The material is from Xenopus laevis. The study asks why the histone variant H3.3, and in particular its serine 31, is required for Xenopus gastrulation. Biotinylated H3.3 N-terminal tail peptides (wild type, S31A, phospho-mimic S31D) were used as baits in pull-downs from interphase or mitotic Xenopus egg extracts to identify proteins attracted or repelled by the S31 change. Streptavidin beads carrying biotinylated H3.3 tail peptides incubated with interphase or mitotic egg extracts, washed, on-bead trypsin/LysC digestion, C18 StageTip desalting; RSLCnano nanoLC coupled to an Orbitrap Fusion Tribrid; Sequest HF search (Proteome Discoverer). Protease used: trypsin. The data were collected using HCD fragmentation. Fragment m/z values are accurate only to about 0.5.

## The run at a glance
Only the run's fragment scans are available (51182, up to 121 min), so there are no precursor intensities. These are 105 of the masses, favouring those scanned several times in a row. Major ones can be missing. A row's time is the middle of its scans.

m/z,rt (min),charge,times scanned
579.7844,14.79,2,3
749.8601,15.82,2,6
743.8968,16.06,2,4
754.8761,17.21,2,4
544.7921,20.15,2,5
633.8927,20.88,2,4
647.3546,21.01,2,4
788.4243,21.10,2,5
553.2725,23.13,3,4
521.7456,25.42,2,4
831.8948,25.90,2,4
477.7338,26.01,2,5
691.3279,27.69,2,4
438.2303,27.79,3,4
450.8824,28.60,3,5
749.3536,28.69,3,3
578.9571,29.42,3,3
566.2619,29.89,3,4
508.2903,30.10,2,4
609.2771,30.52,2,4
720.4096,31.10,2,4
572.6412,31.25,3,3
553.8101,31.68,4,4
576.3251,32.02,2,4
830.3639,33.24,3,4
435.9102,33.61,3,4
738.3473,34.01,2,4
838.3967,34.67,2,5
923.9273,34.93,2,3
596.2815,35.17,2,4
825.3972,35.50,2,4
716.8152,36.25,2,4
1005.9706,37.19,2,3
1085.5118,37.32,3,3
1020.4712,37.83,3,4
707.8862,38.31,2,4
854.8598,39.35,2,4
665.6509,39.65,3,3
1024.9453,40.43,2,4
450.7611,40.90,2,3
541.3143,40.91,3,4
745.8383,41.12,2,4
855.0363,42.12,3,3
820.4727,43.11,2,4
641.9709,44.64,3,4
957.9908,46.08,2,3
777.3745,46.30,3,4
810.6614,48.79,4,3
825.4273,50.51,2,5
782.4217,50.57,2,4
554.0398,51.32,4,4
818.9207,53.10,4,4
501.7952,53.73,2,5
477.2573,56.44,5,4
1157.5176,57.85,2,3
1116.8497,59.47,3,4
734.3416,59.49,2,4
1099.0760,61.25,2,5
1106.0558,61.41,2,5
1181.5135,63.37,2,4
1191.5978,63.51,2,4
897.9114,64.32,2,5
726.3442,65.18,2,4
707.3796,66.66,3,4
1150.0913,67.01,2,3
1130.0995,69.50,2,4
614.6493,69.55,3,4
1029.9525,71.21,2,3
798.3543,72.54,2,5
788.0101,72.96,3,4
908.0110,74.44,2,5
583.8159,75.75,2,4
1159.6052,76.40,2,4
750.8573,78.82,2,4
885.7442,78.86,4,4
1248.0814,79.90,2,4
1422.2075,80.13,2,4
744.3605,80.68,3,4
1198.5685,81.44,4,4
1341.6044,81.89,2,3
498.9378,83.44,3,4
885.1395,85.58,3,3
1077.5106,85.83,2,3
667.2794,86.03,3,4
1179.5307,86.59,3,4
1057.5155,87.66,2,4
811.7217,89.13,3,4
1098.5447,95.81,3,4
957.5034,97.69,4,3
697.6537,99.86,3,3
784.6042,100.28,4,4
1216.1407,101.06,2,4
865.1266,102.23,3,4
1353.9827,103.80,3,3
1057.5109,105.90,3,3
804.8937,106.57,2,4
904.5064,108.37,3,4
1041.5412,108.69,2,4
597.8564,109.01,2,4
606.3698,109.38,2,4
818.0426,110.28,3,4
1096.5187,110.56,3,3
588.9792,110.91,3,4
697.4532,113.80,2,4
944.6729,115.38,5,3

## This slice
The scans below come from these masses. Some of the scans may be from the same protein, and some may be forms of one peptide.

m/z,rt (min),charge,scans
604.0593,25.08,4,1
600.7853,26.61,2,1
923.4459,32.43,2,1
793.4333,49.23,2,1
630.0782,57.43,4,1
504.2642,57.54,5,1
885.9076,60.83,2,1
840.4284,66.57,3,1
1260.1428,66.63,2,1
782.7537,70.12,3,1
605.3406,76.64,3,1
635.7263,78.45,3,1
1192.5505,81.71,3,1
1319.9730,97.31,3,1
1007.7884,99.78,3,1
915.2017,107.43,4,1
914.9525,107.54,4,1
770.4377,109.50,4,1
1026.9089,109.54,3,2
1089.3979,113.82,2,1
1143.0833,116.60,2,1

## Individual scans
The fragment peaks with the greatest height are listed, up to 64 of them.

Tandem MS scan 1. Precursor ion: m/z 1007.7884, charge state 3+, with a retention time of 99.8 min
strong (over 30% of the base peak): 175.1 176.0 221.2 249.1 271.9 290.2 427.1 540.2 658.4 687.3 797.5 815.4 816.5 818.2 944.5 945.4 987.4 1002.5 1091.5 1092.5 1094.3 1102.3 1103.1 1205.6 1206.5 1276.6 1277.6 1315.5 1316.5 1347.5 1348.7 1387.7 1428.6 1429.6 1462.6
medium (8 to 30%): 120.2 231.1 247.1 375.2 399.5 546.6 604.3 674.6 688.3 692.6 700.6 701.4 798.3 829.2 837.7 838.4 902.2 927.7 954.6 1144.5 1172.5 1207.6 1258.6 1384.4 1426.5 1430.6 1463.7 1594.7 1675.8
Ion assignments: y7 944.5, y9 1205.6, y8 1091.5, y6 815.4, y7 isotope 945.4, b12 1315.5, y3 427.1, b7 818.2, b12 isotope 1316.5, b13 1428.6, b13 isotope 1429.6, y12 1462.6, y11 1347.5, a2 221.2, y19++ 1102.3, y8 isotope 1092.5, y5 687.3, b2 249.1, y6 isotope 816.5, y10 1276.6, y2 290.2, y4 540.2, b12++ 658.4, y1 175.1, y13++ 797.5, b15++ 837.7, y12 isotope 1463.7, y5 isotope 688.3, b11 or y10-H2O 1258.6, y11++ 674.6, b2-H2O 231.1
Candidate: FTLDCTHPVEDGIMDAANFEQFLHDR
Match confidence: 99%
Source protein: Large ribosomal subunit protein eL22 (rpl22, P50886)

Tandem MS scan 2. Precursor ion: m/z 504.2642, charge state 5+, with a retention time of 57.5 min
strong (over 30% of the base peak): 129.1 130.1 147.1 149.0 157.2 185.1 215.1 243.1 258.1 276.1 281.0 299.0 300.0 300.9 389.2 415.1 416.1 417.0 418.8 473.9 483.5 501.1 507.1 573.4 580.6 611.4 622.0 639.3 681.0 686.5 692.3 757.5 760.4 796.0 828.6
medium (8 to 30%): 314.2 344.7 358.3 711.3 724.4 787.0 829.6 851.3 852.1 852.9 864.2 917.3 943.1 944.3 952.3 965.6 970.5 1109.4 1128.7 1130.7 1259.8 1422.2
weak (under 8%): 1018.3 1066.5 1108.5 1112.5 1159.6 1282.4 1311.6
Ion assignments: y9++ 483.5, y1-H2O 129.1, a2 215.1, y1 147.1, b2 243.1, y6 686.5, y2 276.1, y7 757.5, y8 828.6, b16+++ 611.4, y3 389.2, b10++ 580.6, y5 573.4, b3 314.2, y8 isotope 829.6, y9 965.6, y10 1128.7, b20-H2O++ 1112.5, b10 1159.6
Candidate: IEALQTHDNHMVYHAALALIEK
Match confidence: 99%
Source protein: Importin subunit alpha-5 (kpna1, P52170)

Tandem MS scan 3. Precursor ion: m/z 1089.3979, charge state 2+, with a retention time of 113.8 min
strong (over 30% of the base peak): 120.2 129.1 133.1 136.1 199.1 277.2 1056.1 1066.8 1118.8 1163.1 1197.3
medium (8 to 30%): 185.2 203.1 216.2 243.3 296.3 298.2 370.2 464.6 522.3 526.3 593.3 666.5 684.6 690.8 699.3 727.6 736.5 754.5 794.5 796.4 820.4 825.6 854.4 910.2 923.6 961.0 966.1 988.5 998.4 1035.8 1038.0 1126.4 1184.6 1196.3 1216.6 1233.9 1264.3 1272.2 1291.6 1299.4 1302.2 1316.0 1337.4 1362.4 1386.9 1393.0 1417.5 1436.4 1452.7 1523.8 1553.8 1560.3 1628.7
Ion assignments: no ion series assigned
Candidate: no confident match

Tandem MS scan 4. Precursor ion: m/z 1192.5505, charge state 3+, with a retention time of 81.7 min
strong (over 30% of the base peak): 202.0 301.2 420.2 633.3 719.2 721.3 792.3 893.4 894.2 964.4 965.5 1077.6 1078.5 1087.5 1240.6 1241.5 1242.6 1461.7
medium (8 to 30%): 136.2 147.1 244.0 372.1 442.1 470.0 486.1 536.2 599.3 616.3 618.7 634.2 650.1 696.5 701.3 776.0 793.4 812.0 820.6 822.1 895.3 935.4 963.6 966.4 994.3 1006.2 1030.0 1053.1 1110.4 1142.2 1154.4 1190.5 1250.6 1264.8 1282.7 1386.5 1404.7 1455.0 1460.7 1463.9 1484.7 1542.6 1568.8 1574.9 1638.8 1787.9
Ion assignments: y10 964.4, b24-H2O++ or b24-NH3++ 1241.5, b22-H2O++ or b22-NH3++ 1078.5, y9 893.4, y10 isotope 965.5, y12 1240.6, y11 1077.6, y8 792.3, b2 202.0, y9 isotope 894.2, y7 721.3, b3 301.2, b22++ 1087.5, y4 420.2, b6 633.3, b6-NH3 616.3, b4 372.1, y6 650.1, y14 1460.7, y8 isotope 793.4, b6 isotope 634.2, b5 486.1, y1 147.1, b10-NH3 994.3, immonium Y 136.2, b29++ 1463.9
Candidate: SNVANFPGHSGPVSCIAFSENGYYLATAADDSSVK
Match confidence: 99%
Source protein: Pre-mRNA-processing factor 19 (LOC108697536, A0A1L8FFG3)

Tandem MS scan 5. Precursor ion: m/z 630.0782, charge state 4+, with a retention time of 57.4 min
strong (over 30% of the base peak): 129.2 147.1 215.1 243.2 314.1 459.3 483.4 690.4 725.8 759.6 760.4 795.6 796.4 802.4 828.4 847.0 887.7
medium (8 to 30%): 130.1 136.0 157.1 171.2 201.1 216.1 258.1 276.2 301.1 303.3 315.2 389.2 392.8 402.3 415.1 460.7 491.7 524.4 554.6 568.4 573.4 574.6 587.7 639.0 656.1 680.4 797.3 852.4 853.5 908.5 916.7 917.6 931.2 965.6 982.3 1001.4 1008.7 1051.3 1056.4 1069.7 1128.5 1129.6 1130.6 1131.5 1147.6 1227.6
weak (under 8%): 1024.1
The same neutral mass as scan 2, at another charge and at about the same time. Shared peaks include that scan's y1, y2, y3, y5, y8, y9, y9++ and y10.
Ion assignments: a2 215.1, b2 243.2, y21+++ 802.4, y9++ 483.4, y8 828.4, b3 314.1, y1 147.1, y1-H2O 129.2, y17++ 982.3, y2 276.2, y2-H2O 258.1, b16++ 916.7, y9 965.6, b15+++ 587.7, immonium Y 136.0, y10 1128.5, y5 573.4, b8 908.5, y3 389.2, b18++ 1008.7, y10 isotope 1129.6, a10 1131.5, y11 1227.6
Candidate: IEALQTHDNHMVYHAALALIEK
Match confidence: 99%
Source protein: Importin subunit alpha-5 (kpna1, P52170)

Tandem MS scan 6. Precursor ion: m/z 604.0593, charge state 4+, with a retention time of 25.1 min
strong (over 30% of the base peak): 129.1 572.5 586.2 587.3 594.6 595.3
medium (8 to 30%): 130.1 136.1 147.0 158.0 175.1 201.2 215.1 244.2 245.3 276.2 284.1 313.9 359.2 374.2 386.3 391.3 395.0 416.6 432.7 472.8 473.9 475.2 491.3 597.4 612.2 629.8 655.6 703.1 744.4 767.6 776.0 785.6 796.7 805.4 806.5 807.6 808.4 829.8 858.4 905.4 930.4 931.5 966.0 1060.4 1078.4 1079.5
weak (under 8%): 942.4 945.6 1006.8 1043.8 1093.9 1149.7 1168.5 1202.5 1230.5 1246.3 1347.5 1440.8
Ion assignments: no ion series assigned
Candidate: no peptide assigned

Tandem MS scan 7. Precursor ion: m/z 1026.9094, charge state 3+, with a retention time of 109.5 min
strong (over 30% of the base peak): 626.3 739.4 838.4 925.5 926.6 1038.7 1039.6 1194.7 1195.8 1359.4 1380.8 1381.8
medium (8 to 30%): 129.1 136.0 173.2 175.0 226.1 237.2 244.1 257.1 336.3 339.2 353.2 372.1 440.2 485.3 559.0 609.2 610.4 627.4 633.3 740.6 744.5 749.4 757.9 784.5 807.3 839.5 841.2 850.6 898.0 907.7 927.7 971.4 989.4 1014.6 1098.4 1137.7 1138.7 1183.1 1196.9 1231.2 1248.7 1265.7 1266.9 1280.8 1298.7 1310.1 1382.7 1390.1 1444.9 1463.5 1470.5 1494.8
Ion assignments: y8 925.5, y5 626.3, y9 1038.7, y8 isotope 926.6, y9 isotope 1039.6, y6 739.4, y11 1194.7, y7 838.4, y11 isotope 1195.8, y13 1380.8, y13 isotope 1381.8, y5 isotope 627.4, b26-H2O++ 1266.9, b18++ 907.7, b20++ 971.4, y7 isotope 839.5, b15++ 757.9, b16-H2O++ 784.5, b5 485.3, y10 1137.7, y10 isotope 1138.7, y12 1265.7, b4 372.1, y1 175.0, y12++ 633.3
Candidate: TVGNIVTGTDKQTQAAIDAGVLSVLPQLLR
Match confidence: 90%
Source protein: Importin subunit alpha-5 (kpna1, P52170) (or a close relative)

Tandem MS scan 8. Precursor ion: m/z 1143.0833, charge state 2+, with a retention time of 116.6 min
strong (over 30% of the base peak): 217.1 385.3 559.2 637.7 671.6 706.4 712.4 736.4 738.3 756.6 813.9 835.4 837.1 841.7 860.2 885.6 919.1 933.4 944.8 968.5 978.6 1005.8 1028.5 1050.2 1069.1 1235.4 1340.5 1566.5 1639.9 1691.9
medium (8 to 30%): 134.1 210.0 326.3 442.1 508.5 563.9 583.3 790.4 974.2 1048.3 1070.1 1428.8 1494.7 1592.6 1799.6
Ion assignments: no ion series assigned
Candidate: unknown

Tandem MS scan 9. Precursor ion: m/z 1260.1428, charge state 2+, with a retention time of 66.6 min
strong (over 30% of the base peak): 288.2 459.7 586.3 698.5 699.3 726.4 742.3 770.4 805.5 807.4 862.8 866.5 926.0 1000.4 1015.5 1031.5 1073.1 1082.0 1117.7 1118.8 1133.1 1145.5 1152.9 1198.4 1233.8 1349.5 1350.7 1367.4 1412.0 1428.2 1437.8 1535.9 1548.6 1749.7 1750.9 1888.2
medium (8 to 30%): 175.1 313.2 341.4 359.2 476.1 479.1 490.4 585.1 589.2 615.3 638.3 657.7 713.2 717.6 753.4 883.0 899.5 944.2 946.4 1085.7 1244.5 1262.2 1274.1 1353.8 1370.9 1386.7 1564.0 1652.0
Ion assignments: y16 1749.7, y16 isotope 1750.9, b7 770.4, y2 or b3 288.2, y13 1437.8, y1 175.1, a4 359.2, b7-NH3 753.4, y17++ 944.2, b6-H2O 615.3, y4 476.1
Candidate: VTSVVFHPSQELVFSSSPDSTIR
Match confidence: 90%
Source protein: Pre-mRNA-processing factor 19 (LOC108697536, A0A1L8FFG3)

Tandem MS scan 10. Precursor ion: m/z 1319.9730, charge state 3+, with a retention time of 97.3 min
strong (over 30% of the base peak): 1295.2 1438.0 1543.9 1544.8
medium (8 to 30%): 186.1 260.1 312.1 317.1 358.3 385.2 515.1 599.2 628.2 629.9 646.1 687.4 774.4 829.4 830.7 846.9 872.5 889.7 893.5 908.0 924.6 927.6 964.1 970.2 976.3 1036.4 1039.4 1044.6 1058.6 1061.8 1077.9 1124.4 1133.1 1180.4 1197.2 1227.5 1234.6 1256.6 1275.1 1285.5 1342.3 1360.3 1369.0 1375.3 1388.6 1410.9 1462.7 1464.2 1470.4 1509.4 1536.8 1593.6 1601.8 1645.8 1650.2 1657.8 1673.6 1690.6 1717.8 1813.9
Ion assignments: y28++ 1543.9, b13 1410.9, b24++ 1285.5, y12 1388.6, b8 872.5, y30++ 1657.8, y3 or b3 317.1, y11-H2O 1256.6, y29++ 1593.6, b6-NH3 628.2, b2 186.1, y19++ 1039.4, b27++ 1464.2
Candidate: NAMQSIQVPQLSLEEIVQGMNSGDNENELRSTQAAR
Match confidence: 60%
Other contenders: something unlisted (40%)
Source protein: Importin subunit alpha-1 (kpna2, P52171), if the peptide is right

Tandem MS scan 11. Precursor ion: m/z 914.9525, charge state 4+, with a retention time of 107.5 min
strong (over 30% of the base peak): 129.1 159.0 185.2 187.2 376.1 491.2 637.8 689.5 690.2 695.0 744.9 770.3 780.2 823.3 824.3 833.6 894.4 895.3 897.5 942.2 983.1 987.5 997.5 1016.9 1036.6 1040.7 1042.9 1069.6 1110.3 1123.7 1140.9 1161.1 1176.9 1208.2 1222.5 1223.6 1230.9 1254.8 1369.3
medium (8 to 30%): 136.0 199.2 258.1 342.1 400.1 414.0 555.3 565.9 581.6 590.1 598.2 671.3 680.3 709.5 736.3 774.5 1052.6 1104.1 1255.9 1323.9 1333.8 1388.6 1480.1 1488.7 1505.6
Ion assignments: y9 894.4, y8 823.3, y9 isotope 895.3, a2 185.2, immonium W 159.0, b17++ 997.5, y4 491.2, y1-H2O 129.1, b15++ 897.5, y12 1222.5, y3 376.1, y12 isotope 1223.6, b6 689.5, y22++ 1176.9, b6-H2O 671.3, immonium Y 136.0, b3 342.1, y7 736.3, b12-NH3 or y14-H2O 1388.6
Candidate: LVEFLSYHNNSTLQFEAAWALTNIASGTSDQTK
Match confidence: 90%
Source protein: Importin subunit alpha-1 (kpna2, P52171)

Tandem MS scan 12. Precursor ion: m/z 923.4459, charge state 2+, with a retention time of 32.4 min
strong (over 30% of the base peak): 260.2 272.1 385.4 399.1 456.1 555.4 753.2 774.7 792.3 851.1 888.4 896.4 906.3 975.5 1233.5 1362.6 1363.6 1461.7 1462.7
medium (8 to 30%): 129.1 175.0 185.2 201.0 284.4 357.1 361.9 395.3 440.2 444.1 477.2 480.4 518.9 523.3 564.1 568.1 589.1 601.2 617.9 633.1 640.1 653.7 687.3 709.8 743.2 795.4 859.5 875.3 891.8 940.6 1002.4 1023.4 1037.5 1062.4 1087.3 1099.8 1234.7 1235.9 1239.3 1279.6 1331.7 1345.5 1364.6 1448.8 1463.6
Ion assignments: b3 272.1, y12 1233.5, y13 1362.6, y13 isotope 1363.6, y8 888.4, y9 975.5, y14 1461.7, y14 isotope 1462.7, y2 260.2, y12 isotope 1234.7, a4 357.1, y1-H2O 129.1, y10 1062.4, b2 201.0
Candidate: AEALVEGNSSNNAEEALK
Match confidence: 99%
Source protein: Tetratricopeptide repeat protein 37 (ttc37, Q6DFB8)

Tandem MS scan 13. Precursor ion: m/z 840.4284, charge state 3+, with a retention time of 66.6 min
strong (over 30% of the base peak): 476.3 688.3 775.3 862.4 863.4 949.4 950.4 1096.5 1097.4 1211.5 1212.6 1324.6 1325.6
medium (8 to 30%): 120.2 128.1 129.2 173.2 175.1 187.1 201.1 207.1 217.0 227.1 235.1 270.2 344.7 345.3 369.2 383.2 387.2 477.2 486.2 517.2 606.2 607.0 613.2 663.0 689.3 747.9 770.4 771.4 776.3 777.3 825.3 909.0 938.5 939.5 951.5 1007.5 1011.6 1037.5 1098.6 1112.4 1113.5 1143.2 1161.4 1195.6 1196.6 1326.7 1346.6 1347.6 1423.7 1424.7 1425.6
The same neutral mass as scan 9, at another charge and at about the same time. Recurring here: scan 9's b7, y1 and y4.
Ion assignments: y10 1096.5, y9 949.4, y10 isotope 1097.4, y6 688.3, y8 862.4, y9 isotope 950.4, y4 476.3, b11 1211.5, b12 1324.6, y8 isotope 863.4, y7 775.3, y6 isotope 689.3, b12++ 663.0, y11 1195.6, y2-H2O or b3-H2O 270.2, b2 201.1, y7 isotope 776.3, y6++ 344.7, a2 173.2, y11 isotope 1196.6, b13 1423.7, b7 770.4, y1 175.1, b11++ 606.2, b4 387.2, b4-H2O 369.2, y4 isotope 477.2, b5 486.2
Candidate: VTSVVFHPSQELVFSSSPDSTIR
Match confidence: 99%
Source protein: Pre-mRNA-processing factor 19 (LOC108697536, A0A1L8FFG3)

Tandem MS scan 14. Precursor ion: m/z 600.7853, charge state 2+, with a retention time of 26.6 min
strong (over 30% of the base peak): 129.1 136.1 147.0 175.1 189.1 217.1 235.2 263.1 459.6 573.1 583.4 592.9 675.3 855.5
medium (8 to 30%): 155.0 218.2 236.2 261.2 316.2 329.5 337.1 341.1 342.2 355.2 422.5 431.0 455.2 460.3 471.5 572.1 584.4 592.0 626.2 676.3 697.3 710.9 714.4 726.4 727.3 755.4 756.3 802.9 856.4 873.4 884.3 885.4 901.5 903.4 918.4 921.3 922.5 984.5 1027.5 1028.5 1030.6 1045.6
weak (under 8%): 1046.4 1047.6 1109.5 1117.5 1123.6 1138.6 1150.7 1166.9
Ion assignments: no ion series assigned
Candidate: not identified

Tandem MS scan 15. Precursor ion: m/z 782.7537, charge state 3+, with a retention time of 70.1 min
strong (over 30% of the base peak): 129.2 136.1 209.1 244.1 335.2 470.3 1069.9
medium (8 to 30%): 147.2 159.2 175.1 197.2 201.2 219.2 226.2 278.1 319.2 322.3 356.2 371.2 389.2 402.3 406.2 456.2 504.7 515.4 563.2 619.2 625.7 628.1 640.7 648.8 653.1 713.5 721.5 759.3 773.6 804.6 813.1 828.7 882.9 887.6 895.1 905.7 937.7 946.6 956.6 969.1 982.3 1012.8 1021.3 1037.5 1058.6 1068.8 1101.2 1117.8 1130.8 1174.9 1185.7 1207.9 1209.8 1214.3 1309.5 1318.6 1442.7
Ion assignments: immonium Y 136.1, y19++ 1069.9, b2 209.1, y1-H2O 129.2, y1 147.2, b3 322.3, y17++ 956.6, y2-NH3 201.2, y9 1037.5, y20+++ 759.3, y3 319.2, y5-H2O 563.2, y12 1442.7
Candidate: AHILTALAIIEYNRGEFDTAK
Match confidence: 90%
Source protein: Tetratricopeptide repeat protein 37 (ttc37, Q6DFB8)

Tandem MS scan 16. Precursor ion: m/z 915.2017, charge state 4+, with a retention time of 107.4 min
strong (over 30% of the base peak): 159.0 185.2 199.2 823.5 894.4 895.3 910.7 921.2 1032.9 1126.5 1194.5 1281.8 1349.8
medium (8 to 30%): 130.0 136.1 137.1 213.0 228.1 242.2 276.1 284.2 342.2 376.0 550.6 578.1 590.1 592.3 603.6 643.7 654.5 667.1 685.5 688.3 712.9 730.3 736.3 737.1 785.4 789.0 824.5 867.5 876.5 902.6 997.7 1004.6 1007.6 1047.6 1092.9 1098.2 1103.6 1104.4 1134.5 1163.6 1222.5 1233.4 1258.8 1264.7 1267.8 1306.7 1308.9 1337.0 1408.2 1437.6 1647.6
Ion assignments: y8 823.5, y9 894.4, a2 185.2, y21++ or b19++ 1126.5, b18++ 1032.9, immonium W 159.0, prec-H2O++++ 910.7, y9 isotope 895.3, y11-NH3 1104.4, y8 isotope 824.5, b17++ 997.7, b2 213.0, y1-NH3 130.0, y10 1007.6, immonium Y 136.1, y7 736.3, y3 376.0, b9 1103.6, y12 1222.5, y5 578.1, b3 342.2
Candidate: LVEFLSYHNNSTLQFEAAWALTNIASGTSDQTK with an M+1 precursor
Match confidence: 80%
Other contenders: something unlisted (20%)
Source protein: Importin subunit alpha-1 (kpna2, P52171), if the peptide is right

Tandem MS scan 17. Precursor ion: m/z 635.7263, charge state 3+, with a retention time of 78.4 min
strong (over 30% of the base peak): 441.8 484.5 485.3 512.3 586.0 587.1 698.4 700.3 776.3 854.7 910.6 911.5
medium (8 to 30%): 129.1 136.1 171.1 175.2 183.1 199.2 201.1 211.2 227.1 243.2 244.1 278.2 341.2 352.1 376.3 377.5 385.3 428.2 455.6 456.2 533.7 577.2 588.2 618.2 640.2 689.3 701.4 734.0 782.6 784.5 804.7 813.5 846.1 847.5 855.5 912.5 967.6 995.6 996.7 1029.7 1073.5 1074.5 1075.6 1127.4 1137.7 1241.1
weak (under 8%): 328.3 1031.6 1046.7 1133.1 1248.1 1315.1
Ion assignments: y8 910.6, y5 587.1, y6 700.3, b4 or y9++ 512.3, b7++ 441.8, b8 995.6, a1 129.1, y7 813.5, y1 175.2, y8++ 456.2, y5 isotope 588.2, b8 isotope 996.7, y6 isotope 701.4, b6++ or y3-NH3 385.3
Candidate: RELLKELLPLIGQNLR
Match confidence: 99%
Source protein: Protein HIRA (hira, Q8QFR2)

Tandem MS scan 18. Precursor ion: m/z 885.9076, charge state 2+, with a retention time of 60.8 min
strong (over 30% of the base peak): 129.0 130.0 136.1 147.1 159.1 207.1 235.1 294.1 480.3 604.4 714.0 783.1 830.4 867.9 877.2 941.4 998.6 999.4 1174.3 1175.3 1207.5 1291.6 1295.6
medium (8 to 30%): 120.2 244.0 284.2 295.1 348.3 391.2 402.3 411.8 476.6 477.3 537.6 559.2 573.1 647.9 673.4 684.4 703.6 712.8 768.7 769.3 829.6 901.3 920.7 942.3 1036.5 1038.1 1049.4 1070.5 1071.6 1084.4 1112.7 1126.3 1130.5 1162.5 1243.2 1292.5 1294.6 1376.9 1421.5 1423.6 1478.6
Ion assignments: y1-H2O 129.0, a2 207.1, b2 235.1, y1 147.1, immonium W 159.1, y2 294.1, b11 1291.6, immonium Y 136.1, y3 480.3, b7 830.4, y7 941.4, y9 1207.5, y9++ 604.4, prec-H2O++ 877.2, a6 673.4, y8 1070.5, b11 isotope 1292.5, y7 isotope 942.3, y11++ 712.8, y10 1294.6, b8 901.3, y12++ 769.3, b10 1162.5, y8 isotope 1071.6, b3 348.3, y10++ 647.9, immonium F 120.2, b4 477.3, y11 1423.6
Candidate: AYLESHEAFNEWFK
Match confidence: 99%
Source protein: Nuclear pore complex protein (nup107.S, A0A8J0UTW4)

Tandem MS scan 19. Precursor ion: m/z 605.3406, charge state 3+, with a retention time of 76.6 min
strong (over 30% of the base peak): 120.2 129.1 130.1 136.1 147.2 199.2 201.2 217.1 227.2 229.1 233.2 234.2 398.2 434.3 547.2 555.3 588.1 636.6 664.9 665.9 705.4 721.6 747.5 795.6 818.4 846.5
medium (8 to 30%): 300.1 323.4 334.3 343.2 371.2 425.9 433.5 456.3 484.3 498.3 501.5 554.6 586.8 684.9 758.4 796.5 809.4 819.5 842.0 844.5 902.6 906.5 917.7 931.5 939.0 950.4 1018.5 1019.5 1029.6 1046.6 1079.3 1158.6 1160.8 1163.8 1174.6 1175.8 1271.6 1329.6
Ion assignments: y7 705.4, y1-H2O 129.1, y8 818.4, y1 147.2, a2 201.2, b2 229.1, b6 or b11++ 555.3, y15++ 758.4, b9-H2O++ 433.5, b4 371.2, b3 300.1, a4 343.2, y8 isotope 819.5, b5 484.3, a5 456.3, y10 1018.5, y9 931.5, y10 isotope 1019.5
Candidate: VEAAIALQSLISNQSAAK
Match confidence: 99%
Source protein: Importin-8-like (ipo8.L, A0A8J0UPV6)

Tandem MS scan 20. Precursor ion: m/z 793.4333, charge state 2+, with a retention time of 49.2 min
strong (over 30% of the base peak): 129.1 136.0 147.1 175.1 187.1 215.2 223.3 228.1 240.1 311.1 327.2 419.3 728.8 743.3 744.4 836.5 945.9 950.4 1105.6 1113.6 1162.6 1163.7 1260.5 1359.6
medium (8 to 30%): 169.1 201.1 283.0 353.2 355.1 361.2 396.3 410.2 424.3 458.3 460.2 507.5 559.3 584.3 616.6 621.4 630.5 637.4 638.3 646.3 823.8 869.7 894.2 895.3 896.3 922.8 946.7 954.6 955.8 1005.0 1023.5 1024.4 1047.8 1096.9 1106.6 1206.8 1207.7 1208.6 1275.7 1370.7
Ion assignments: b4 311.1, y1-H2O 129.1, y11 1162.6, y11 isotope 1163.7, immonium Y 136.0, b3 240.1, y10 1105.6, y1 147.1, b2 169.1, a5 396.3, b5 424.3, y10 isotope 1106.6, b13-H2O 1207.7, y3 361.2, y12++ 638.3, y12 1275.7, y6 630.5, y5 559.3, y4 460.2
Candidate: APAAIGPYSQAVVVDK
Match confidence: 99%
Source protein: 2-iminobutanoate/2-iminopropanoate deaminase (rida.L, Q6NTT0)

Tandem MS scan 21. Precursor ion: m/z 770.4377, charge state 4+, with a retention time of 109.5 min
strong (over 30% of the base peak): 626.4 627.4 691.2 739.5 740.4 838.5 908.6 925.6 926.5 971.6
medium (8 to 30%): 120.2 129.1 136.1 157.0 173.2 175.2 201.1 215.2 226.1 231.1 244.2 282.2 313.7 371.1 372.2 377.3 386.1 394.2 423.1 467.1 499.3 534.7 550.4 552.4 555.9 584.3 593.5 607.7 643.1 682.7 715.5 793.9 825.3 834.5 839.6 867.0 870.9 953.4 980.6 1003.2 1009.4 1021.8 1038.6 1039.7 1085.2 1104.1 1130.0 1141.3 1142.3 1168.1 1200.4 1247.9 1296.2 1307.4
Same neutral mass as scan 7, in a different charge state and at about the same time. Recurring here: that scan's b4, b20++, y1, y5, y6, y7, y8 and y9.
Ion assignments: y5 626.4, y8 925.6, y5 isotope 627.4, y6 739.5, y13++ 691.2, b20++ 971.6, y7 838.5, y8 isotope 926.5, b2 201.1, y9 1038.6, y7 isotope 839.6, y9 isotope 1039.7, b12++ 607.7, a2 173.2, y1 175.2, y5++ 313.7, b4 372.2, b6 584.3
Candidate: TVGNIVTGTDKQTQAAIDAGVLSVLPQLLR
Match confidence: 90%
Source protein: Importin subunit alpha-5 (kpna1, P52170) (or a close relative)

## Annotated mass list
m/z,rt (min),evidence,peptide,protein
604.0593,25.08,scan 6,unlabelled,-
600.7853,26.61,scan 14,unlabelled,-
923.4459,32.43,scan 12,AEALVEGNSSNNAEEALK,ttc37
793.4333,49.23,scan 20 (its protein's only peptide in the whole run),APAAIGPYSQAVVVDK,rida.L (rests on one peptide)
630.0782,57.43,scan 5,IEALQTHDNHMVYHAALALIEK,kpna1
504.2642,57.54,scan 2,IEALQTHDNHMVYHAALALIEK,kpna1
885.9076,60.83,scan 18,AYLESHEAFNEWFK,nup107.S
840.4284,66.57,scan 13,VTSVVFHPSQELVFSSSPDSTIR,Pre-mRNA-processing factor 19 (A0A1L8FFG3)
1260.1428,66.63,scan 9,VTSVVFHPSQELVFSSSPDSTIR,Pre-mRNA-processing factor 19 (A0A1L8FFG3)
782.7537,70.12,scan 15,AHILTALAIIEYNRGEFDTAK,ttc37
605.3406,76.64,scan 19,VEAAIALQSLISNQSAAK,ipo8.L
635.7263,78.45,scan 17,RELLKELLPLIGQNLR,hira
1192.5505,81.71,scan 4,SNVANFPGHSGPVSCIAFSENGYYLATAADDSSVK,Pre-mRNA-processing factor 19 (A0A1L8FFG3)
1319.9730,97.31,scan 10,NAMQSIQVPQLSLEEIVQGMNSGDNENELRSTQAAR (uncertain),"kpna2, if the peptide is right"
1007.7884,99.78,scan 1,FTLDCTHPVEDGIMDAANFEQFLHDR,rpl22
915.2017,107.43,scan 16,LVEFLSYHNNSTLQFEAAWALTNIASGTSDQTK with an M+1 precursor (uncertain),"kpna2, if the peptide is right"
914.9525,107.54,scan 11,LVEFLSYHNNSTLQFEAAWALTNIASGTSDQTK,kpna2
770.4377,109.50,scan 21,TVGNIVTGTDKQTQAAIDAGVLSVLPQLLR,kpna1 (or a close relative)
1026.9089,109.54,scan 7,TVGNIVTGTDKQTQAAIDAGVLSVLPQLLR,kpna1 (or a close relative)
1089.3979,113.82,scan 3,unlabelled,-
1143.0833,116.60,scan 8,unlabelled,-

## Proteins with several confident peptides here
- Scans 2, 5, 7 and 21: 2 peptides of Importin subunit alpha-5 (kpna1, P52170). These scans cover residues 309-338 and 466-487 of its 522 residues. 1 of the peptides could also come from a close relative.
- Scans 4, 9 and 13: 2 peptides of Pre-mRNA-processing factor 19 (LOC108697536, A0A1L8FFG3). These scans cover residues 267-289 and 383-417 of its 504 residues.
- Scans 12 and 15: 2 peptides of Tetratricopeptide repeat protein 37 (ttc37, Q6DFB8). These scans cover residues 357-374 and 1088-1108 of its 1564 residues.